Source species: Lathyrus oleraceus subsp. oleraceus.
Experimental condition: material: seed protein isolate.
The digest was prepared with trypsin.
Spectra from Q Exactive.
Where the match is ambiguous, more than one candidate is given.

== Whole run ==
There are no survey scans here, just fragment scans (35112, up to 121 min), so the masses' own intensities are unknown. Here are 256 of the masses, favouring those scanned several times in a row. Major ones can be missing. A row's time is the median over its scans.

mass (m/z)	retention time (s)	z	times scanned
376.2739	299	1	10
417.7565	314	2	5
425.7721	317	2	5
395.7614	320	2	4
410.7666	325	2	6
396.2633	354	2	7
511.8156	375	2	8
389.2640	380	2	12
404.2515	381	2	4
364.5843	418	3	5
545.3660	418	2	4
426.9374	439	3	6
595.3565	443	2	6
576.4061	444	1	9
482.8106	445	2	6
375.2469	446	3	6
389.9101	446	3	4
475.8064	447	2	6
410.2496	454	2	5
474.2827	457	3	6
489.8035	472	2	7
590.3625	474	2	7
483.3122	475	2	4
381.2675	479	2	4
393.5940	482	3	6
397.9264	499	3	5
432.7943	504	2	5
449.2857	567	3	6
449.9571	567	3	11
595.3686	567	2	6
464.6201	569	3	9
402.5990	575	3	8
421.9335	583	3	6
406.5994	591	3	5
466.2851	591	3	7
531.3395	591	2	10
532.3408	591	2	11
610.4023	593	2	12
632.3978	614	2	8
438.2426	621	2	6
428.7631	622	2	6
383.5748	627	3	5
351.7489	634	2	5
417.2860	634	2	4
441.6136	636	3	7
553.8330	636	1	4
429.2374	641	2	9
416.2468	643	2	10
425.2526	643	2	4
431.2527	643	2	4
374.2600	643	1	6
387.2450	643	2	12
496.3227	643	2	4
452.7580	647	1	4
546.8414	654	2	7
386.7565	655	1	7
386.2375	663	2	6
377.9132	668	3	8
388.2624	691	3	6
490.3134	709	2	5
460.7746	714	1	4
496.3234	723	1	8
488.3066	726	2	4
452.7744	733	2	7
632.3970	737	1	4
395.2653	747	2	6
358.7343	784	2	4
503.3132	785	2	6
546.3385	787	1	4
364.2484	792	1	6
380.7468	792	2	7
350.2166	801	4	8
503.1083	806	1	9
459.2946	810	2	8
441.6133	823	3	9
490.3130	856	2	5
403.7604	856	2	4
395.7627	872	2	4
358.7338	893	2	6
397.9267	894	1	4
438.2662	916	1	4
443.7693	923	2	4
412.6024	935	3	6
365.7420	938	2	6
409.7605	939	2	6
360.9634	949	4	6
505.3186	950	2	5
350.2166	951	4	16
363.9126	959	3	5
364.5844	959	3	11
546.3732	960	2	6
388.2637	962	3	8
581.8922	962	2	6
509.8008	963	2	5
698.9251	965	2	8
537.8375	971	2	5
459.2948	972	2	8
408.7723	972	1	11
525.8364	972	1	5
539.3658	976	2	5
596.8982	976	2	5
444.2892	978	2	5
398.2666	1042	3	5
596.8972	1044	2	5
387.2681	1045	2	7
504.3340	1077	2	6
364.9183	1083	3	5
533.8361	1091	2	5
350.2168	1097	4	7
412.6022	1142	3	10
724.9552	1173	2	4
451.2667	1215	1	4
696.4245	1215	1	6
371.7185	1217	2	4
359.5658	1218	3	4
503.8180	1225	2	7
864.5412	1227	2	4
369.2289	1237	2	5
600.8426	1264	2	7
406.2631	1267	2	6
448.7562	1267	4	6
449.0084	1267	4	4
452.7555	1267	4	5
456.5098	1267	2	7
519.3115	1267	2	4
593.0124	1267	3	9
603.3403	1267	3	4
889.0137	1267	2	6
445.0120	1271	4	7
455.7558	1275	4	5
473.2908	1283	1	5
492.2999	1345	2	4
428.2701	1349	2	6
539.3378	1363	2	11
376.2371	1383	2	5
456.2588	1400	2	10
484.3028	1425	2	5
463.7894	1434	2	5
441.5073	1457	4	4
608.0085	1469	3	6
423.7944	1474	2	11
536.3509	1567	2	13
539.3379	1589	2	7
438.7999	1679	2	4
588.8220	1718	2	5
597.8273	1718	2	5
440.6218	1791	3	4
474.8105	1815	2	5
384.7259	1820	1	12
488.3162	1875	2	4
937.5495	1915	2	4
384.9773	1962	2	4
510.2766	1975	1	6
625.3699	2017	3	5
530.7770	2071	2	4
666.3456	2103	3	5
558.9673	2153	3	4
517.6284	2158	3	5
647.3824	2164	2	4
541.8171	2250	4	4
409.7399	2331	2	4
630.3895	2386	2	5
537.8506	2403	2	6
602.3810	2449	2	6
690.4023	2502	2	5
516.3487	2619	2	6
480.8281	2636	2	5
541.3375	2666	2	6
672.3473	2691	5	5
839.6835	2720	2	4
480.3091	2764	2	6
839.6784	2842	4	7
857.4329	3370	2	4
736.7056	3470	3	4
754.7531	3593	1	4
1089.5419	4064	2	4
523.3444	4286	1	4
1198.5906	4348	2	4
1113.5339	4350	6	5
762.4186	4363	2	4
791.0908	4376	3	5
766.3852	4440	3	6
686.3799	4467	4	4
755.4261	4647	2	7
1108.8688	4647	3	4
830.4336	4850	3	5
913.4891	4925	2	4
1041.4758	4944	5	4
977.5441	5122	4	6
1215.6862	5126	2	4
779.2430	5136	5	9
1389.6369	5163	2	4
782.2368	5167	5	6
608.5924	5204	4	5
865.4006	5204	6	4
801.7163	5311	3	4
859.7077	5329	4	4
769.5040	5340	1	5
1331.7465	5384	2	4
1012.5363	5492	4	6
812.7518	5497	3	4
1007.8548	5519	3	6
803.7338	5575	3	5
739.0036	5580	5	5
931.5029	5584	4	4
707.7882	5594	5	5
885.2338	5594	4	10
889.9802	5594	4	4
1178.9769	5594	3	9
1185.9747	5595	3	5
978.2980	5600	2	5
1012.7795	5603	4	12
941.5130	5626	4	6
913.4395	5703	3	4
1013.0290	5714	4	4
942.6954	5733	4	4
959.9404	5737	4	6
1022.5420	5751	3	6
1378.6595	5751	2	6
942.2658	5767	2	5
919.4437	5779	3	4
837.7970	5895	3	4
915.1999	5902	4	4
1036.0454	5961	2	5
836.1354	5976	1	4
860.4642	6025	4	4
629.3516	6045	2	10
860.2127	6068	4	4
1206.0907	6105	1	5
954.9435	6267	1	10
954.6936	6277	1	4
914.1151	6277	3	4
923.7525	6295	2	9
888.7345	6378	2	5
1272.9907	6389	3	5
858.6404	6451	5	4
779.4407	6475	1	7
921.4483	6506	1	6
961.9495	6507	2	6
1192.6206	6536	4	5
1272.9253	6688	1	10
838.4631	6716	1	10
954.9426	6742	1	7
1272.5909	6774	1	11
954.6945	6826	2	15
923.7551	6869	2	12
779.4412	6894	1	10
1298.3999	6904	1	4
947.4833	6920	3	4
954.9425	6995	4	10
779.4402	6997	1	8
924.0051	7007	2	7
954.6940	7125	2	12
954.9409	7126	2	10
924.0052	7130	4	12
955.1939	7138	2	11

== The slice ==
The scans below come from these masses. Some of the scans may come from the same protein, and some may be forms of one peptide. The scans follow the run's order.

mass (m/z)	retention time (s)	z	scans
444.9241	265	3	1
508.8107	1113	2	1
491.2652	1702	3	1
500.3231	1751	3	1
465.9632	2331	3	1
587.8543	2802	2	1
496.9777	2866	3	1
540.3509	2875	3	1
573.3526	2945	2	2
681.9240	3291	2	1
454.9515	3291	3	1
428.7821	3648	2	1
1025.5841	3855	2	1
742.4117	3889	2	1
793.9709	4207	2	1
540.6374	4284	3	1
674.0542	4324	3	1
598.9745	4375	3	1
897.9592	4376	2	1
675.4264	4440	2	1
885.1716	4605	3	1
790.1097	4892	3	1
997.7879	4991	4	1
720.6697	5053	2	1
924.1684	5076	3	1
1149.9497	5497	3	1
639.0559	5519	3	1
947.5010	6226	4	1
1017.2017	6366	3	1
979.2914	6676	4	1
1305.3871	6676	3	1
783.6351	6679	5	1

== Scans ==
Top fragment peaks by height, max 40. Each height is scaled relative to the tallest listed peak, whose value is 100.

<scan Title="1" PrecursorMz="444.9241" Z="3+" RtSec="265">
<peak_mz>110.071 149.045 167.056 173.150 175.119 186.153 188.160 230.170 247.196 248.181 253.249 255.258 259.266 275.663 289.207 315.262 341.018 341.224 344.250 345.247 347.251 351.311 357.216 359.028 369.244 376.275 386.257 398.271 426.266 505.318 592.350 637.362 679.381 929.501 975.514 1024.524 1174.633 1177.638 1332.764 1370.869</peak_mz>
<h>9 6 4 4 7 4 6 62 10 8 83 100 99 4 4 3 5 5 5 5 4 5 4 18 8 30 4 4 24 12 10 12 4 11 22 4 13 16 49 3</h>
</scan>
Explained peaks: 376.275: y1, 505.318: y2, 592.350: y3, 679.381: y4, 929.501: y7-18, 426.266: b2-17, 637.362: b4-17, 1332.764: precursor, 230.170: cleaved tag
First choice: (tmt)-RGPNSSEK(tmt), 90%
From: 40S ribosomal protein S30 (KIW84_042219, A0A9D4XDT3)

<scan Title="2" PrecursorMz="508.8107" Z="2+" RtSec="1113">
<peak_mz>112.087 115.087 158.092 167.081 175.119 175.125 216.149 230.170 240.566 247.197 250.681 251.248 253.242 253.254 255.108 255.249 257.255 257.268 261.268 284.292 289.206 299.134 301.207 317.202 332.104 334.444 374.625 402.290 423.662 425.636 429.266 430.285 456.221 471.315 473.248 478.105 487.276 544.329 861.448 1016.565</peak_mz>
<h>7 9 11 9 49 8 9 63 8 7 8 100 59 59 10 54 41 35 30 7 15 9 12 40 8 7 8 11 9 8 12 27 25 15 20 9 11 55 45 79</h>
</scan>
Explained peaks: no ion series assigned
First choice: unknown

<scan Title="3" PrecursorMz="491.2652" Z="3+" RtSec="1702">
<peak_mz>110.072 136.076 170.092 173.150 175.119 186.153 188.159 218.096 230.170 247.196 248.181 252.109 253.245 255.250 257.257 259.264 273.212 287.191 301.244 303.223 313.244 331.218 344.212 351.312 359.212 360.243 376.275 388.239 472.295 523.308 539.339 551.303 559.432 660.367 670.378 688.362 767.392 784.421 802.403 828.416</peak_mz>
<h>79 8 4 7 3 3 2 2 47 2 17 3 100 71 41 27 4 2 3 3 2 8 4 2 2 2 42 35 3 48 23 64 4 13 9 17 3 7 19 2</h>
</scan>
Explained peaks: 376.275: y1, 539.339: y2, 670.378: y3, 784.421: y4, 331.218: b1, 388.239: b2, 551.303: b3, 688.362: b4, 802.403: b5, 767.392: y4-17, 303.223: a1, 360.243: a2, 523.308: a3, 660.367: a4, 252.109: internal HN, 110.072: Imm-H, 136.076: Imm-Y, 230.170: cleaved tag
First choice: (tmt)-TGYHNMYK(tmt), 99%
From: 60S ribosomal protein L18a-2 (KIW84_015067, A0A9D5GZV6)

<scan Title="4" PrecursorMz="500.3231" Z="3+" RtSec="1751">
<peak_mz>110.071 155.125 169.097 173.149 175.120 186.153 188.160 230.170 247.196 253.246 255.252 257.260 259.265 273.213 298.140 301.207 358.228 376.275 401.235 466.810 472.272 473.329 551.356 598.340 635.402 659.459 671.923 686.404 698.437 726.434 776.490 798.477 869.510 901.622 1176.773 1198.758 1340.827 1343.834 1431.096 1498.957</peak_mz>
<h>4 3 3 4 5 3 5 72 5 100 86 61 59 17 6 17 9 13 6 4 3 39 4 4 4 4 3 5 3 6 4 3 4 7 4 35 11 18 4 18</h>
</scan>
Explained peaks: 376.275: y1, 473.329: y2, 901.622: y4, 551.356: y6(2+), 1198.758: y7, 301.207: b1, 598.340: b4, 273.213: a1, 1498.957: precursor, 298.140: internal PAE, 726.434: internal PAEAK(tmt), 230.170: cleaved tag
First choice: (tmt)-APAEAK(tmt)PK(tmt), 98%
From: Uncharacterized protein (KIW84_070281, A0A9D4VH50)

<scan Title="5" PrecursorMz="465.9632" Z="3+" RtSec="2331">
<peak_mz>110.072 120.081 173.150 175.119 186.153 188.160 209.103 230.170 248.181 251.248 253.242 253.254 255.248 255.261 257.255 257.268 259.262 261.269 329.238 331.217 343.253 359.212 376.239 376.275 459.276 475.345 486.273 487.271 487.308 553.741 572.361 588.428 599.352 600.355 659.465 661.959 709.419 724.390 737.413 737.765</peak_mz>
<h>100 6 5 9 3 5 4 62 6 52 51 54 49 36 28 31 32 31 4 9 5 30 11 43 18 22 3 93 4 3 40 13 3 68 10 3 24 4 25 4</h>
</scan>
Explained peaks: 376.275: y1, 475.345: y2, 588.428: y3, 659.465: y4, 359.212: b1, 487.271: b2, 600.355: b3, 737.413: b4, 331.217: a1, 459.276: a2, 572.361: a3, 709.419: a4, 209.103: internal HA, 110.072: Imm-H, 230.170: cleaved tag
First choice: (tmt)-EQLHALVK(tmt), 98%
From: RRM domain-containing protein (KIW84_020694, A0A9D5B7N8)

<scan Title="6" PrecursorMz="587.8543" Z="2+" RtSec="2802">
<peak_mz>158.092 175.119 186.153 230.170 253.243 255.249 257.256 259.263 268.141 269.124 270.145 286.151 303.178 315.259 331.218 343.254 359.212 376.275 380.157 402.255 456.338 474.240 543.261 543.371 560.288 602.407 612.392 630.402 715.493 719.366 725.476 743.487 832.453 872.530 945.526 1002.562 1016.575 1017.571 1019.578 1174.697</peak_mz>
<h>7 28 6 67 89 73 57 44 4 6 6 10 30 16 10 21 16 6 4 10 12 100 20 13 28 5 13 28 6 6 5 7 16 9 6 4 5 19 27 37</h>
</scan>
Explained peaks: 175.119: y1, 303.178: y2, 719.366: y6, 832.453: y7, 343.254: b1, 456.338: b2, 543.371: b3, 630.402: b4, 743.487: b5, 872.530: b6, 158.092: y1-17, 286.151: y2-17, 612.392: b4-18, 725.476: b5-18, 315.259: a1, 602.407: a4, 715.493: a5, 1174.697: precursor, 230.170: cleaved tag
First choice: (tmt)-ILSSIEQR, 99%
From: 14-3-3-like protein GF14-C (KIW84_015278, A0A9D5H057)

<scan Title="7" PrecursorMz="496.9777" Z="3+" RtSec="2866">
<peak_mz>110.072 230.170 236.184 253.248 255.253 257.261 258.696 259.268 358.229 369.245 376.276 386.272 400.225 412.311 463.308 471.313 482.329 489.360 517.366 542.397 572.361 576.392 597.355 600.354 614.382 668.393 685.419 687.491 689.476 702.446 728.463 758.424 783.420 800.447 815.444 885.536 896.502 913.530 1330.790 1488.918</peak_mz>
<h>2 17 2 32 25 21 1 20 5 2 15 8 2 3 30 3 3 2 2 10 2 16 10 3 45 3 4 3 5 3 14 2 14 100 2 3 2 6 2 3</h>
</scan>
Explained peaks: 376.276: y1, 463.308: y2, 576.392: y3, 689.476: y4, 386.272: b1, 614.382: b3, 685.419: b4, 800.447: b5, 913.530: b6, 482.329: b2-17, 597.355: b3-17, 668.393: b4-17, 783.420: b5-17, 896.502: b6-17, 885.536: a6, 1488.918: precursor, 230.170: cleaved tag
First choice: (tmt)-RIDADILSK(tmt), 99%
From: PI31 proteasome regulator N-terminal domain-containing protein (KIW84_034312, A0A9D4XY92)

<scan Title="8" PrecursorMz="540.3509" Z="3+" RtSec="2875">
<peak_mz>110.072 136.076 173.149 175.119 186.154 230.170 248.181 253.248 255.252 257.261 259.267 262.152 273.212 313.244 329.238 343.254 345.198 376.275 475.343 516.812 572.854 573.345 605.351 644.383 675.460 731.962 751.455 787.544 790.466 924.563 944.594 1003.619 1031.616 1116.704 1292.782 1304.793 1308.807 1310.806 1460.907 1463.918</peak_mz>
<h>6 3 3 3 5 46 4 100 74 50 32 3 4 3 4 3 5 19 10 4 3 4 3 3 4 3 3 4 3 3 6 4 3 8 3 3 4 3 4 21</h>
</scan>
Explained peaks: 376.275: y1, 475.343: y2, 675.460: y4, 345.198: b1, 1031.616: b5, 572.854: b6(2+), 787.544: a3, 1003.619: a5, 230.170: cleaved tag
First choice: (tmt)-DK(tmt)IESLVK(tmt), 90%
From: Glycosyltransferase (KIW84_022239, A0A9D4YEH6)

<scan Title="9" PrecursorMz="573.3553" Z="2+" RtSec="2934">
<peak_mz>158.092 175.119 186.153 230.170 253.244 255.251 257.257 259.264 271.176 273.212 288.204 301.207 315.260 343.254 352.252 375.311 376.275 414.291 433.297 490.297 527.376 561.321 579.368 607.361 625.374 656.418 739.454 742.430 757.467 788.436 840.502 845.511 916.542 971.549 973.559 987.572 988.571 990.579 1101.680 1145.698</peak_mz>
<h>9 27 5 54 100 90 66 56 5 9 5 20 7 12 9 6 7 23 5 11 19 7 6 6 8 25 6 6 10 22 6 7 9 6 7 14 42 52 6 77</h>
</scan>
Explained peaks: 175.119: y1, 288.204: y2, 490.297: y4, 845.511: y7, 301.207: b1, 414.291: b2, 527.376: b3, 656.418: b4, 757.467: b5, 158.092: y1-17, 271.176: y2-17, 739.454: b5-18, 840.502: b6-18, 273.212: a1, 230.170: cleaved tag
First choice: (tmt)-AILETTLR, 90%
From: Uncharacterized protein (KIW84_070281, A0A9D4VH50)

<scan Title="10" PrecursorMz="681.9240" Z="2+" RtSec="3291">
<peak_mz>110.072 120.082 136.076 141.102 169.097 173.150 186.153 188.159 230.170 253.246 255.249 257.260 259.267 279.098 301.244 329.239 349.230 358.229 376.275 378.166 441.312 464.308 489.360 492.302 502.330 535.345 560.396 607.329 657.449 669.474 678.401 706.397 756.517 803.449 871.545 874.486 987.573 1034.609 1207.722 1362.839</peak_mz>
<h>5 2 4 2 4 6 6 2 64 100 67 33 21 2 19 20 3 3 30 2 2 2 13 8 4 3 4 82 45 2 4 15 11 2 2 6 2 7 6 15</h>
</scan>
Explained peaks: 376.275: y1, 489.360: y2, 560.396: y3, 657.449: y4, 756.517: y5, 871.545: y6, 1034.609: y7, 329.239: b1, 492.302: b2, 607.329: b3, 706.397: b4, 803.449: b5, 874.486: b6, 987.573: b7, 301.244: a1, 464.308: a2, 678.401: a4, 1362.839: precursor, 141.102: internal PA-28, 169.097: internal PA, 279.098: internal YD, 378.166: internal YDV, 136.076: Imm-Y, 230.170: cleaved tag
First choice: (tmt)-VYDVPAIK(tmt), 99%
From: 60S ribosomal protein L18 (KIW84_064091, A0A9D5AAL6)

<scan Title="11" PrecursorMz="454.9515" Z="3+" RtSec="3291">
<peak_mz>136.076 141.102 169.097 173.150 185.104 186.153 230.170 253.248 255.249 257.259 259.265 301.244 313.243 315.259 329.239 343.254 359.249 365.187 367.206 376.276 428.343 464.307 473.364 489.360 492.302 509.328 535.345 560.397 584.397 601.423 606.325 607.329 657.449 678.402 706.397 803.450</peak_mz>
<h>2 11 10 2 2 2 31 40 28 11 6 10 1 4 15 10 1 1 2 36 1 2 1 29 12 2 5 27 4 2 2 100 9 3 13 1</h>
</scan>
Same neutral mass as scan 10, at another charge and at about the same time. Shared peaks include that scan's b2, b3, b4, b5, y1, y2, y3 and y4.
Explained peaks: 376.276: y1, 489.360: y2, 560.397: y3, 657.449: y4, 329.239: b1, 492.302: b2, 607.329: b3, 706.397: b4, 803.450: b5, 359.249: y1-17, 301.244: a1, 464.307: a2, 678.402: a4, 141.102: internal PA-28, 169.097: internal PA, 136.076: Imm-Y, 230.170: cleaved tag
First choice: (tmt)-VYDVPAIK(tmt), 99%
From: 60S ribosomal protein L18 (KIW84_064091, A0A9D5AAL6)

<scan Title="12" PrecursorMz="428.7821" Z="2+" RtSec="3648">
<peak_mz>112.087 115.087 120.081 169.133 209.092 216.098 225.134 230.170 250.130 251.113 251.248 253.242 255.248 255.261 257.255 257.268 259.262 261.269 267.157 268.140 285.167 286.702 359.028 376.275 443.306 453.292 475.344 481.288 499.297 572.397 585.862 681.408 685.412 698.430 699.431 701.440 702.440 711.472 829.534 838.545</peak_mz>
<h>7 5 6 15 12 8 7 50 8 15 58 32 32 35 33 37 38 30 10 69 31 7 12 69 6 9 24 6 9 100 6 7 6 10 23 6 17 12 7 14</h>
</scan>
Explained peaks: no ion series assigned
First choice: unassigned

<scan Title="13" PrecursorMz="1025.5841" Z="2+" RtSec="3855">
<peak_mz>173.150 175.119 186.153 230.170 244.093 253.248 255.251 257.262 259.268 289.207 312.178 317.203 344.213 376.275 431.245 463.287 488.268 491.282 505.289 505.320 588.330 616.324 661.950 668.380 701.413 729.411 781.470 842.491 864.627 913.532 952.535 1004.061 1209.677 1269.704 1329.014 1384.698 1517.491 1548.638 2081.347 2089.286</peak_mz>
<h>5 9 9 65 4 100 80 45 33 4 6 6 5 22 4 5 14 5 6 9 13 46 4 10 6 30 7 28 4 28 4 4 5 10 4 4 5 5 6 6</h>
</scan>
Explained peaks: 376.275: y1, 505.320: y2, 668.380: y3, 781.470: y4, 317.203: b1, 431.245: b2, 488.268: b3, 616.324: b4, 729.411: b5, 842.491: b6, 913.532: b7, 1269.704: b10, 289.207: a1, 588.330: a4, 701.413: a5, 230.170: cleaved tag
First choice: (tmt)-SNGQILAINEIYEK(tmt), 99%
From: 60S ribosomal protein L18a-2 (KIW84_015067, A0A9D5GZV6)

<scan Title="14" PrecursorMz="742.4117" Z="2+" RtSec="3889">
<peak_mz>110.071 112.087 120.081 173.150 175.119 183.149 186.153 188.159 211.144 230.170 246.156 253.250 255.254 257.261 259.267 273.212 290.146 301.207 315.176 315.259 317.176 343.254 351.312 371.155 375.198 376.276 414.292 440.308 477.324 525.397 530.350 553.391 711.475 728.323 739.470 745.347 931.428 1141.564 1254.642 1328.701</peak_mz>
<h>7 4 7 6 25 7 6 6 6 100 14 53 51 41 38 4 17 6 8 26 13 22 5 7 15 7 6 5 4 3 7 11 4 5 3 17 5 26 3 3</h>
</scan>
Explained peaks: 175.119: y1, 246.156: y2, 375.198: y3, 745.347: y7, 931.428: y8, 1141.564: y10, 343.254: b1, 440.308: b2, 553.391: b3, 739.470: b4, 728.323: y7-17, 315.259: a1, 525.397: a3, 711.475: a4, 371.155: internal PSAD, 112.087: Imm-R-17, 230.170: cleaved tag
First choice: (tmt)-LPLWPSADEAR, 99%
From: fructokinase (KIW84_057973, A0A9D4X4P7)

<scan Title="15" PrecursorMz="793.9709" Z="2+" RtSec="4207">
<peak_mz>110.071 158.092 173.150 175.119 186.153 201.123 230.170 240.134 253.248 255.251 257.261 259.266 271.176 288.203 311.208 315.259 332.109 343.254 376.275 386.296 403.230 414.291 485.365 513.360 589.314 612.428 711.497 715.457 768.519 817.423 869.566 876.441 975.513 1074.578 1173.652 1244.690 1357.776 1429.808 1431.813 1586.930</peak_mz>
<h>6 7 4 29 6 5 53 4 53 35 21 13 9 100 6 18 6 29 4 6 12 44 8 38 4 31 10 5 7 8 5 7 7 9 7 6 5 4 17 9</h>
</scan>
Explained peaks: 175.119: y1, 288.203: y2, 403.230: y3, 876.441: y8, 975.513: y9, 1074.578: y10, 1173.652: y11, 1244.690: y12, 343.254: b1, 414.291: b2, 513.360: b3, 612.428: b4, 711.497: b5, 768.519: b6, 869.566: b7, 158.092: y1-17, 271.176: y2-17, 315.259: a1, 386.296: a2, 485.365: a3, 1586.930: precursor, 201.123: internal TV, 332.109: internal TDD, 230.170: cleaved tag
First choice: (tmt)-LAVVVGTVTDDIR, 99%
From: 60S ribosomal protein L18 (KIW84_064091, A0A9D5AAL6)

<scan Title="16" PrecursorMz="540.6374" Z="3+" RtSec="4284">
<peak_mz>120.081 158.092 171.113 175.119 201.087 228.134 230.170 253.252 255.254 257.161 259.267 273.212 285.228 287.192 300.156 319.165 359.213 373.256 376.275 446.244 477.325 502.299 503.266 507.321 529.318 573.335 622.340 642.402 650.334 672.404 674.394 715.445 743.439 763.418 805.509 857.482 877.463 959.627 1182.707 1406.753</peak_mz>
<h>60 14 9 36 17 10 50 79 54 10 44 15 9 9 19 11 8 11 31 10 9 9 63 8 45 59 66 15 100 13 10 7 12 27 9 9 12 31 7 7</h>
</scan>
Explained peaks: 175.119: y1, 373.256: y3, 502.299: y4, 573.335: y5, 672.404: y6, 743.439: y7, 857.482: y8, 359.213: b1, 446.244: b2, 503.266: b3, 650.334: b4, 763.418: b5, 877.463: b6, 158.092: y1-17, 257.161: y2-17, 622.340: y12-18(2+), 171.113: internal AV, 201.087: internal AE, 228.134: internal LN, 300.156: internal VAE, 120.081: Imm-F, 230.170: cleaved tag
First choice: (tmt)-ESGFLNAVAEVVR, 99%
From: Glutamate--cysteine ligase (KIW84_070891, A0A9D4VHD1)

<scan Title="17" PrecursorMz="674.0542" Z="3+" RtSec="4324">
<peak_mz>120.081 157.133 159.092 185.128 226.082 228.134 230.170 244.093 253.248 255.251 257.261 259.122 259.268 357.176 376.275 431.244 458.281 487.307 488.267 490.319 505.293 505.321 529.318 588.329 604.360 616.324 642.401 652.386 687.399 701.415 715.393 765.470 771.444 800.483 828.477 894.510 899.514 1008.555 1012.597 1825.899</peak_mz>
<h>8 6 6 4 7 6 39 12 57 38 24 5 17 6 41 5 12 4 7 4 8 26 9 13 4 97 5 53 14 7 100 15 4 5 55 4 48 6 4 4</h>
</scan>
Explained peaks: 376.275: y1, 505.321: y2, 652.386: y3, 765.470: y4, 894.510: y5, 1008.555: y6, 431.244: b2, 488.267: b3, 616.324: b4, 715.393: b5, 828.477: b6, 899.514: b7, 1012.597: b8, 487.307: y2-18, 588.329: y8-17(2+), 687.399: a5, 800.483: a6, 157.133: internal LA-28, 185.128: internal LA, 226.082: internal NE-18, 228.134: internal QV, 244.093: internal NE, 357.176: internal INE, 120.081: Imm-F, 230.170: cleaved tag
First choice: (tmt)-SNGQVLAINEIFEK(tmt), 99%
From: a variant or close relative of 60S ribosomal protein L18a-2 (KIW84_015067, A0A9D5GZV6)

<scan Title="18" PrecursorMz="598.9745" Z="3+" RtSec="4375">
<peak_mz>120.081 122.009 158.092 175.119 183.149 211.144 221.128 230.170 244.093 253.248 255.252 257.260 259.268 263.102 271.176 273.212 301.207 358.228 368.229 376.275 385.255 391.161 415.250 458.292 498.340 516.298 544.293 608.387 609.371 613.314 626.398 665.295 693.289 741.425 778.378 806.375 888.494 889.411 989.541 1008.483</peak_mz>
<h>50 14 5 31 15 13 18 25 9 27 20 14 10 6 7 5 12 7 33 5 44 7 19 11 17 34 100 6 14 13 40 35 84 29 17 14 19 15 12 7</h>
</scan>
Explained peaks: 175.119: y1, 385.255: y3, 498.340: y4, 626.398: y5, 741.425: y6, 888.494: y7, 989.541: y8, 301.207: b1, 358.228: b2, 415.250: b3, 544.293: b4, 693.289: b5, 806.375: b6, 158.092: y1-17, 271.176: y2-17, 368.229: y3-17, 609.371: y5-17, 889.411: b7-18, 273.212: a1, 516.298: a4, 665.295: a5, 778.378: a6, 183.149: internal LP-28, 211.144: internal LP, 244.093: internal DQ, 263.102: internal FD, 391.161: internal FDQ, 120.081: Imm-F, 230.170: cleaved tag
First choice: [+229.1629]-AGGEC[+45.9877]LTFDQLPLR, 90%
From: 60S ribosomal protein L18 (KIW84_064091, A0A9D5AAL6)

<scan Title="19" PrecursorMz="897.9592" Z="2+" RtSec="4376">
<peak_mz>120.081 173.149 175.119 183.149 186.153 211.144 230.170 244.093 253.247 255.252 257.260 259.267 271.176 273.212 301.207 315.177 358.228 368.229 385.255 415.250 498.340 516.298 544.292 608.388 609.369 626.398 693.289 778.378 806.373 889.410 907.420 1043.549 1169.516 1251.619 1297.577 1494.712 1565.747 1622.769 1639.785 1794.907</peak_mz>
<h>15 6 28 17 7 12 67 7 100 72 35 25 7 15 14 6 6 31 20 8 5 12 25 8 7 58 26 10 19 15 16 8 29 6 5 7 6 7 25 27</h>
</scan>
Same neutral mass as scan 18, in a different charge state and at about the same time. The peaks in common include scan 18's b3, b4, b5, b6, y1, y3, y4 and y5.
Explained peaks: 175.119: y1, 385.255: y3, 498.340: y4, 626.398: y5, 1251.619: y10, 1494.712: y13, 301.207: b1, 358.228: b2, 415.250: b3, 544.292: b4, 693.289: b5, 806.373: b6, 907.420: b7, 1169.516: b9, 1297.577: b10, 271.176: y2-17, 368.229: y3-17, 609.369: y5-17, 889.410: b7-18, 273.212: a1, 516.298: a4, 778.378: a6, 1794.907: precursor, 183.149: internal LP-28, 211.144: internal LP, 244.093: internal DQ, 120.081: Imm-F, 230.170: cleaved tag
First choice: [+229.1629]-AGGEC[+45.9877]LTFDQLPLR, 90%
From: 60S ribosomal protein L18 (KIW84_064091, A0A9D5AAL6)

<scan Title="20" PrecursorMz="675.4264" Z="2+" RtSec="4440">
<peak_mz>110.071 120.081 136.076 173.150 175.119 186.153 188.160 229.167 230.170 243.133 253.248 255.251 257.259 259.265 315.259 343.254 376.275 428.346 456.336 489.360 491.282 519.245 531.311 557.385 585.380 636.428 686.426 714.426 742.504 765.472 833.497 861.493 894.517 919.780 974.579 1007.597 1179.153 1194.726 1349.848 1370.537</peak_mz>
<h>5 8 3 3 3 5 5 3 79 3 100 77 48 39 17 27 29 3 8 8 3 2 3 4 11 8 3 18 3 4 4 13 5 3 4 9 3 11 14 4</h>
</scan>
Explained peaks: 376.275: y1, 489.360: y2, 636.428: y3, 765.472: y4, 894.517: y5, 1007.597: y6, 343.254: b1, 456.336: b2, 585.380: b3, 714.426: b4, 861.493: b5, 974.579: b6, 315.259: a1, 428.346: a2, 557.385: a3, 686.426: a4, 833.497: a5, 1349.848: precursor, 519.245: internal LEEF, 120.081: Imm-F, 230.170: cleaved tag
First choice: (tmt)-ILEEFLK(tmt), 99%
From: CYTH domain-containing protein (KIW84_041215, A0A9D4X7H3)

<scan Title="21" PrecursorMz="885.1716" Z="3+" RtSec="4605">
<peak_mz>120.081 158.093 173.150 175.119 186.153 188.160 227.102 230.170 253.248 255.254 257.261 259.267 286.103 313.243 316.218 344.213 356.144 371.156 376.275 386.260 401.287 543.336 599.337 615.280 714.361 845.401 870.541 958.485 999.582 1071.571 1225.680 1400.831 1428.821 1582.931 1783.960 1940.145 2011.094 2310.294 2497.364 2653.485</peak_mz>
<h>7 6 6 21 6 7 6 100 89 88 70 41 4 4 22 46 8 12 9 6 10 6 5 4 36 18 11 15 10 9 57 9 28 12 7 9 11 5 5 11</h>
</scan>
Explained peaks: 175.119: y1, 401.287: y3, 870.541: y7, 999.582: y8, 1225.680: y10, 1582.931: y11, 1940.145: y14, 2310.294: y18, 344.213: b1, 599.337: b4, 714.361: b5, 845.401: b6, 958.485: b7, 1071.571: b8, 1428.821: b9, 1783.960: b12, 2011.094: b14, 158.093: y1-17, 316.218: a1, 1400.831: a9, 2653.485: precursor, 227.102: internal PE, 356.144: internal PEE, 371.156: internal PSAD, 615.280: internal PSADML, 230.170: cleaved tag
First choice: (tmt)-NPSADMLLK(tmt)PEELNLELIR, 99%
From: fructokinase (KIW84_057973, A0A9D4X4P7)

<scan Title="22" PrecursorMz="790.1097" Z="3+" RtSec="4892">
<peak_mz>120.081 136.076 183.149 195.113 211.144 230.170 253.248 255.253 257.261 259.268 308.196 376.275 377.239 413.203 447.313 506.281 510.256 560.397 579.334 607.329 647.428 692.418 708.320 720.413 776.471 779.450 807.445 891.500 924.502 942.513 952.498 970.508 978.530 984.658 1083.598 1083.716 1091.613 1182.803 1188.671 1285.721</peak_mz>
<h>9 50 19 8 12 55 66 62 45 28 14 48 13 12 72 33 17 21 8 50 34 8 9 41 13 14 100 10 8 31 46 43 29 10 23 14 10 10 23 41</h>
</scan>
Explained peaks: 376.275: y1, 447.313: y2, 560.397: y3, 647.428: y4, 776.471: y5, 891.500: y6, 978.530: y7, 1091.613: y8, 1188.671: y9, 1285.721: y10, 377.239: b1, 506.281: b2, 607.329: b3, 720.413: b4, 807.445: b5, 970.508: b6, 1083.598: b7, 952.498: b6-18, 579.334: a3, 692.418: a4, 779.450: a5, 942.513: a6, 183.149: internal LP-28, 195.113: internal PP, 211.144: internal LP, 308.196: internal LPP, 413.203: internal PLSD, 510.256: internal PPLSD, 120.081: Imm-F, 136.076: Imm-Y, 230.170: cleaved tag
First choice: (tmt)-FETLSYLPPLSDESIAK(tmt), 99%
From: Ribulose bisphosphate carboxylase small subunit (KIW84_040443, A0A9D4X7I8)

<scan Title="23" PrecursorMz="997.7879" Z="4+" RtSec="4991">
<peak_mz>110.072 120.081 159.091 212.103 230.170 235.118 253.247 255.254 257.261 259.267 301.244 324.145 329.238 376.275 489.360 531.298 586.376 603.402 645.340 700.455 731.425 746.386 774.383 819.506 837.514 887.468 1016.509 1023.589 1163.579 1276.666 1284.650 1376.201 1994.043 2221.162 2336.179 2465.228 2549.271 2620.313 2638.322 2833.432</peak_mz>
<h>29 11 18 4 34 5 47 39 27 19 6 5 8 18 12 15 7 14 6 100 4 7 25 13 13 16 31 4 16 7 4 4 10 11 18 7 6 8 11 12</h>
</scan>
Explained peaks: 376.275: y1, 489.360: y2, 603.402: y3, 700.455: y4, 837.514: y5, 1023.589: y6, 329.238: b1, 531.298: b3, 645.340: b4, 774.383: b5, 887.468: b6, 1016.509: b7, 1163.579: b8, 1276.666: b9, 1994.043: b14, 2638.322: b20, 1376.201: b21(2+), 586.376: y3-17, 2549.271: b19-18, 2620.313: b20-18, 301.244: a1, 746.386: a5, 212.103: internal PN, 235.118: internal HP, 324.145: internal WH, 110.072: Imm-H, 120.081: Imm-F, 159.091: Imm-W, 230.170: cleaved tag
First choice: (tmt)-VSDNELEFLTGSDK(tmt)IDDETALTLWHPNLK(tmt), 99%
From: fructokinase (KIW84_057973, A0A9D4X4P7)

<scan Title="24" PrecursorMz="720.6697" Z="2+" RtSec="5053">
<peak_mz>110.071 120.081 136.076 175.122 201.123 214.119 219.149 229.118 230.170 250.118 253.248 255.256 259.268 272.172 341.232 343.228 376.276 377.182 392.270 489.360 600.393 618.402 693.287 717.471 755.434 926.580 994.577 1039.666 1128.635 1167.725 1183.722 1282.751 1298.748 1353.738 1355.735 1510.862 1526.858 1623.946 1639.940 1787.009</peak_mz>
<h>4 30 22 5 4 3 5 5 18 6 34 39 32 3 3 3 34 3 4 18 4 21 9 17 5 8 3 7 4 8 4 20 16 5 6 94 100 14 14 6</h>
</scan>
Explained peaks: no ion series assigned
First choice: no confident match

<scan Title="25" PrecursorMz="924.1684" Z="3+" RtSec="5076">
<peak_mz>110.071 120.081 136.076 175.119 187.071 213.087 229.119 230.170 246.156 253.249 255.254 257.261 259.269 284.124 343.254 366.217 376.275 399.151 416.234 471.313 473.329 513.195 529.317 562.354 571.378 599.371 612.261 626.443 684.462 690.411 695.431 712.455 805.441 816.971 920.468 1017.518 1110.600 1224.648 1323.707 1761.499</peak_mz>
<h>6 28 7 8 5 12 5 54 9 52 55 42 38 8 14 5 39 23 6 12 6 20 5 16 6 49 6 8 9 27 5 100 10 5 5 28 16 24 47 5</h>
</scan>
Explained peaks: 376.275: y1, 562.354: y2, 690.411: y4, 805.441: y5, 920.468: y6, 1017.518: y7, 343.254: b1, 471.313: b2, 599.371: b3, 712.455: b4, 1110.600: b8, 1224.648: b9, 1323.707: b10, 695.431: b4-17, 571.378: a3, 684.462: a4, 187.071: internal DA, 213.087: internal PD, 284.124: internal PDA, 399.151: internal PDAD, 513.195: internal PDADN, 612.261: internal PDADNV, 120.081: Imm-F, 230.170: cleaved tag
First choice: (tmt)-LQQLPDADNVVIAFPDDGAWK(tmt), 99%
From: ribose-phosphate diphosphokinase (KIW84_055166, A0A9D5AL12)

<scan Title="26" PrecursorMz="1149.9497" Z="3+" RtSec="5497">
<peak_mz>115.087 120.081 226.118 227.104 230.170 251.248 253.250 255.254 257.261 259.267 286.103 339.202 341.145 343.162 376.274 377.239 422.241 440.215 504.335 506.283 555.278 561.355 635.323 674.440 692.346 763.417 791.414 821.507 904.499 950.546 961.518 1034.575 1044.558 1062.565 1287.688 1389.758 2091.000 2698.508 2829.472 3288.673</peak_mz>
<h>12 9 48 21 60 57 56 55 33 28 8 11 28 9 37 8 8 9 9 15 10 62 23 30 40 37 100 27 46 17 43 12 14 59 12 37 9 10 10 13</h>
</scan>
Explained peaks: 376.274: y1, 504.335: y2, 561.355: y3, 674.440: y4, 821.507: y5, 950.546: y6, 1389.758: y10, 377.239: b1, 506.283: b2, 635.323: b3, 692.346: b4, 791.414: b5, 904.499: b6, 961.518: b7, 1062.565: b8, 1287.688: b10, 1044.558: b8-18, 763.417: a5, 1034.575: a8, 226.118: internal PQ, 227.104: internal PE, 339.202: internal PQL, 341.145: internal PEN, 343.162: internal ENV, 440.215: internal PENV, 555.278: internal PQLTD, 120.081: Imm-F, 230.170: cleaved tag
First choice: (tmt)-FEEGVIGTPQLTDSLEIPENVEFLGQK(tmt), 99%
From: Plastid lipid-associated protein/fibrillin conserved domain-containing protein (KIW84_014837, A0A9D5BNP7)

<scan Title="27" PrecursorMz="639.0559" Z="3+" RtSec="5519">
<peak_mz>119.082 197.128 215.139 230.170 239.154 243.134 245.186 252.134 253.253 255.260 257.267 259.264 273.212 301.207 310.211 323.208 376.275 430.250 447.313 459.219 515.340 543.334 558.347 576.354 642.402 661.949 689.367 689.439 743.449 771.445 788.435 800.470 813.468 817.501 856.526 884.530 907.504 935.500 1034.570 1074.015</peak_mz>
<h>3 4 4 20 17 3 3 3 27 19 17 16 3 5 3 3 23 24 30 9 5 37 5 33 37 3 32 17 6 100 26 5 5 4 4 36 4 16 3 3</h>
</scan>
Explained peaks: 376.275: y1, 447.313: y2, 576.354: y3, 689.439: y4, 817.501: y5, 301.207: b1, 430.250: b2, 543.334: b3, 642.402: b4, 771.445: b5, 884.530: b6, 558.347: y3-18, 800.470: y5-17, 273.212: a1, 515.340: a3, 743.449: a5, 197.128: internal IT-18, 215.139: internal IT, 243.134: internal EI, 230.170: cleaved tag
First choice: (tmt)-AEIVELITQLEAK(tmt), 99%
From: Plastid lipid-associated protein/fibrillin conserved domain-containing protein (KIW84_014837, A0A9D5BNP7)

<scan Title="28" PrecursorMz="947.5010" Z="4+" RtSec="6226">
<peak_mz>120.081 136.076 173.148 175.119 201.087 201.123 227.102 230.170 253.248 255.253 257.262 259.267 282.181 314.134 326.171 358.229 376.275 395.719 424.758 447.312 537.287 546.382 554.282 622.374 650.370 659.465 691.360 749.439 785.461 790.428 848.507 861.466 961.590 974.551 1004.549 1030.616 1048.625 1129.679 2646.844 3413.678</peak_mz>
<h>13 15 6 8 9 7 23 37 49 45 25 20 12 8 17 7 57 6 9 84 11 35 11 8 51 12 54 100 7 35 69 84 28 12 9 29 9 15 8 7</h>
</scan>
Explained peaks: 175.119: y1, 358.229: b1, 691.360: b4, 790.428: b5, 861.466: b6, 974.551: b7, 120.081: Imm-F, 136.076: Imm-Y, 230.170: cleaved tag
First choice: (tmt)-QAFDVAIAELDSLNEESYK(tmt)DSTLIM(ox)QLLR, 60%
From: 14-3-3-like protein GF14-C (KIW84_015278, A0A9D5H057), if the peptide is right

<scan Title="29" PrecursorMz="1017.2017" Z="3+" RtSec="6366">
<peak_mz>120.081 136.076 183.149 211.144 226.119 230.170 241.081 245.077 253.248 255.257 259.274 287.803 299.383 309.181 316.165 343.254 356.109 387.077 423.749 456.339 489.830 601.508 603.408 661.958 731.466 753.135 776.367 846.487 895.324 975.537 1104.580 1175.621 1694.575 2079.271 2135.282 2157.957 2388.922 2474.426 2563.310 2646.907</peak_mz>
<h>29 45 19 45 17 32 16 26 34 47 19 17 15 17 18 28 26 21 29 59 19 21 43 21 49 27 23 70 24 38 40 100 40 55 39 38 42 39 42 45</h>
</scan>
Explained peaks: 343.254: b1, 456.339: b2, 603.408: b3, 731.466: b4, 846.487: b5, 975.537: b6, 1104.580: b7, 1175.621: b8, 316.165: internal PAF, 120.081: Imm-F, 136.076: Imm-Y, 230.170: cleaved tag
First choice: (tmt)-ILFQDEEAVAYGDPLIAVSPAFNNIN, 90%
From: Lipoyl-binding domain-containing protein (KIW84_021018, A0A9D5B838)

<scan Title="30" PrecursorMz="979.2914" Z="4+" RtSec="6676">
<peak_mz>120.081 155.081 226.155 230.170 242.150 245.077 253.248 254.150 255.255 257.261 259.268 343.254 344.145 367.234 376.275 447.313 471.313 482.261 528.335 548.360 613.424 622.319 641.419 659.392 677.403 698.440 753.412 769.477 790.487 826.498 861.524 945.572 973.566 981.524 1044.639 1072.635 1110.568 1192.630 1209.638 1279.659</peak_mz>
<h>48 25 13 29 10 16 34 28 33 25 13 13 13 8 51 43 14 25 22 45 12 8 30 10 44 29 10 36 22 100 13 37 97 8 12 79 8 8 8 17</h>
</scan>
Explained peaks: 376.275: y1, 447.313: y2, 548.360: y3, 677.403: y4, 790.487: y5, 861.524: y6, 1192.630: y9, 1279.659: y10, 343.254: b1, 471.313: b2, 528.335: b3, 641.419: b4, 698.440: b5, 769.477: b6, 826.498: b7, 973.566: b8, 1072.635: b9, 659.392: y4-18, 613.424: a4, 945.572: a8, 1044.639: a9, 155.081: internal PG, 242.150: internal IQ, 245.077: internal DE, 254.150: internal VPG, 344.145: internal DEV, 367.234: internal PGVL, 482.261: internal PGVLD, 120.081: Imm-F, 230.170: cleaved tag
First choice: (tmt)-IQGIGAGFVPGVLDTGLIDEVIQISSDEAIETAK(tmt), 99%
From: Cysteine synthase (KIW84_046431, A0A9D5AYL8)

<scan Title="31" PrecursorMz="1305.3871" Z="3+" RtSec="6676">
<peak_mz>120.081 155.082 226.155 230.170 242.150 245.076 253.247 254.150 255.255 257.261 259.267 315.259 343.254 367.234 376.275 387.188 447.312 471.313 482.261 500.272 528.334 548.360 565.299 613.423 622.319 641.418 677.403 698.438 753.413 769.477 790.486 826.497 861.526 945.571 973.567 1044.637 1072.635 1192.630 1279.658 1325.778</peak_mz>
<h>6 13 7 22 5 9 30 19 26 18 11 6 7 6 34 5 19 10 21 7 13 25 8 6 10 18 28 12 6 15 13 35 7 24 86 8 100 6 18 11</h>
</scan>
Same neutral mass as scan 30, at another charge and at about the same time. The peaks in common include scan 30's y1, y2, y3, y4, y5, y6, y9 and y10.
Explained peaks: 376.275: y1, 447.312: y2, 548.360: y3, 677.403: y4, 790.486: y5, 861.526: y6, 1192.630: y9, 1279.658: y10, 343.254: b1, 471.313: b2, 528.334: b3, 641.418: b4, 698.438: b5, 769.477: b6, 826.497: b7, 973.567: b8, 1072.635: b9, 1325.778: b12, 315.259: a1, 613.423: a4, 945.571: a8, 1044.637: a9, 155.082: internal PG, 242.150: internal IQ, 245.076: internal DE, 254.150: internal VPG, 367.234: internal PGVL, 387.188: internal LDTG, 482.261: internal PGVLD, 120.081: Imm-F, 230.170: cleaved tag
First choice: (tmt)-IQGIGAGFVPGVLDTGLIDEVIQISSDEAIETAK(tmt), 99%
From: Cysteine synthase (KIW84_046431, A0A9D5AYL8)

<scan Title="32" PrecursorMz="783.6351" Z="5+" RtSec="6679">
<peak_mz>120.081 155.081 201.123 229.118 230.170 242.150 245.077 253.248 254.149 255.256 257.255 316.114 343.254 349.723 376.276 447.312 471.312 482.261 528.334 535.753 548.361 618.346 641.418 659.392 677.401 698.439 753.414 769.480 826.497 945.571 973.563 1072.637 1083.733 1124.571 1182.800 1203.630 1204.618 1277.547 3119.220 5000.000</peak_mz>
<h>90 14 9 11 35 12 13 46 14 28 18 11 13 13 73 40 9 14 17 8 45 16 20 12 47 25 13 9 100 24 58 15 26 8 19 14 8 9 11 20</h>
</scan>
The same neutral mass as scan 31, at another charge and at about the same time. Recurring here: scan 31's b6, b7, b8, b9, y1, y2, y3 and y4.
Explained peaks: 376.276: y1, 447.312: y2, 548.361: y3, 677.401: y4, 343.254: b1, 471.312: b2, 528.334: b3, 641.418: b4, 698.439: b5, 769.480: b6, 826.497: b7, 973.563: b8, 1072.637: b9, 659.392: y4-18, 945.571: a8, 155.081: internal PG, 201.123: internal IS, 229.118: internal LD, 242.150: internal IQ, 245.077: internal DE, 254.149: internal VPG, 316.114: internal DEA, 482.261: internal PGVLD, 120.081: Imm-F, 230.170: cleaved tag
First choice: (tmt)-IQGIGAGFVPGVLDTGLIDEVIQISSDEAIETAK(tmt), 90%
From: Cysteine synthase (KIW84_046431, A0A9D5AYL8)

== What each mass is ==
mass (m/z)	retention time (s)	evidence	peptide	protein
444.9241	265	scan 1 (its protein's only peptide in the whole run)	(tmt)-RGPNSSEK(tmt)	40S ribosomal protein S30 (A0A9D4XDT3) (rests on one peptide)
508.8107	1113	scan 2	not assigned	-
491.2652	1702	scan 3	(tmt)-TGYHNMYK(tmt)	60S ribosomal protein L18a-2 (A0A9D5GZV6)
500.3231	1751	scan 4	(tmt)-APAEAK(tmt)PK(tmt)	Uncharacterized protein (A0A9D4VH50)
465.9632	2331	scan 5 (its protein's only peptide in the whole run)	(tmt)-EQLHALVK(tmt)	RRM domain-containing protein (A0A9D5B7N8) (rests on one peptide)
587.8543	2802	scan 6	(tmt)-ILSSIEQR	14-3-3-like protein GF14-C (A0A9D5H057)
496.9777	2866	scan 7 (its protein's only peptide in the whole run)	(tmt)-RIDADILSK(tmt)	PI31 proteasome regulator N-terminal domain-containing protein (A0A9D4XY92) (rests on one peptide)
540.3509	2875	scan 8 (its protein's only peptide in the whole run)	(tmt)-DK(tmt)IESLVK(tmt)	Glycosyltransferase (A0A9D4YEH6) (rests on one peptide)
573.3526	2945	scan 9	(tmt)-AILETTLR	Uncharacterized protein (A0A9D4VH50)
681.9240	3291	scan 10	(tmt)-VYDVPAIK(tmt)	60S ribosomal protein L18 (A0A9D5AAL6)
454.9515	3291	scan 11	(tmt)-VYDVPAIK(tmt)	60S ribosomal protein L18 (A0A9D5AAL6)
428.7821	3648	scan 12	not assigned	-
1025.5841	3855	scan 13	(tmt)-SNGQILAINEIYEK(tmt)	60S ribosomal protein L18a-2 (A0A9D5GZV6)
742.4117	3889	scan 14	(tmt)-LPLWPSADEAR	fructokinase (A0A9D4X4P7)
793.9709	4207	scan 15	(tmt)-LAVVVGTVTDDIR	60S ribosomal protein L18 (A0A9D5AAL6)
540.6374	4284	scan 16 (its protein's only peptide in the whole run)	(tmt)-ESGFLNAVAEVVR	Glutamate--cysteine ligase (A0A9D4VHD1) (rests on one peptide)
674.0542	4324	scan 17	(tmt)-SNGQVLAINEIFEK(tmt)	a variant or close relative of 60S ribosomal protein L18a-2 (A0A9D5GZV6)
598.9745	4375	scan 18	[+229.1629]-AGGEC[+45.9877]LTFDQLPLR	60S ribosomal protein L18 (A0A9D5AAL6)
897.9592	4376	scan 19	[+229.1629]-AGGEC[+45.9877]LTFDQLPLR	60S ribosomal protein L18 (A0A9D5AAL6)
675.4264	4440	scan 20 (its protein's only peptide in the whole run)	(tmt)-ILEEFLK(tmt)	CYTH domain-containing protein (A0A9D4X7H3) (rests on one peptide)
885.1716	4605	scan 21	(tmt)-NPSADMLLK(tmt)PEELNLELIR	fructokinase (A0A9D4X4P7)
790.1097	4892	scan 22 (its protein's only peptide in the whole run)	(tmt)-FETLSYLPPLSDESIAK(tmt)	Ribulose bisphosphate carboxylase small subunit (A0A9D4X7I8) (rests on one peptide)
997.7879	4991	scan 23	(tmt)-VSDNELEFLTGSDK(tmt)IDDETALTLWHPNLK(tmt)	fructokinase (A0A9D4X4P7)
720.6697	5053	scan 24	not assigned	-
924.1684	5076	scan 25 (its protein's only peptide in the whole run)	(tmt)-LQQLPDADNVVIAFPDDGAWK(tmt)	ribose-phosphate diphosphokinase (A0A9D5AL12) (rests on one peptide)
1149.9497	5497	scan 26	(tmt)-FEEGVIGTPQLTDSLEIPENVEFLGQK(tmt)	Plastid lipid-associated protein/fibrillin conserved domain-containing protein (A0A9D5BNP7)
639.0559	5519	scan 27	(tmt)-AEIVELITQLEAK(tmt)	Plastid lipid-associated protein/fibrillin conserved domain-containing protein (A0A9D5BNP7)
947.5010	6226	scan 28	(tmt)-QAFDVAIAELDSLNEESYK(tmt)DSTLIM(ox)QLLR (uncertain)	14-3-3-like protein GF14-C (A0A9D5H057), if the peptide is right
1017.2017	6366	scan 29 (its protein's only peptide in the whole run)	(tmt)-ILFQDEEAVAYGDPLIAVSPAFNNIN	Lipoyl-binding domain-containing protein (A0A9D5B838) (rests on one peptide)
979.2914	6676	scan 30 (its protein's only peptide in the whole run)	(tmt)-IQGIGAGFVPGVLDTGLIDEVIQISSDEAIETAK(tmt)	Cysteine synthase (A0A9D5AYL8) (rests on one peptide)
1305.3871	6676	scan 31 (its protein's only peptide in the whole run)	(tmt)-IQGIGAGFVPGVLDTGLIDEVIQISSDEAIETAK(tmt)	Cysteine synthase (A0A9D5AYL8) (rests on one peptide)
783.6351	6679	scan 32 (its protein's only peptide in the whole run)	(tmt)-IQGIGAGFVPGVLDTGLIDEVIQISSDEAIETAK(tmt)	Cysteine synthase (A0A9D5AYL8) (rests on one peptide)

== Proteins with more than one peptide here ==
- Scans 3, 13 and 17: 3 peptides of 60S ribosomal protein L18a-2 (KIW84_015067, A0A9D5GZV6) or of its close relatives.
- Scans 4 and 9: 2 peptides of Uncharacterized protein (KIW84_070281, A0A9D4VH50). These scans cover residues 130-137 and 290-297 of its 321 residues.
- Scans 10, 11, 15, 18 and 19: 3 peptides of 60S ribosomal protein L18 (KIW84_064091, A0A9D5AAL6). These scans cover residues 103-123 and 140-153 of its 212 residues.
- Scans 14, 21 and 23: 3 peptides of fructokinase (KIW84_057973, A0A9D4X4P7). These scans cover residues 119-137, 180-190 and 205-233 of its 329 residues.
- Scans 26 and 27: 2 peptides of Plastid lipid-associated protein/fibrillin conserved domain-containing protein (KIW84_014837, A0A9D5BNP7). These scans cover residues 115-127 and 215-241 of its 316 residues.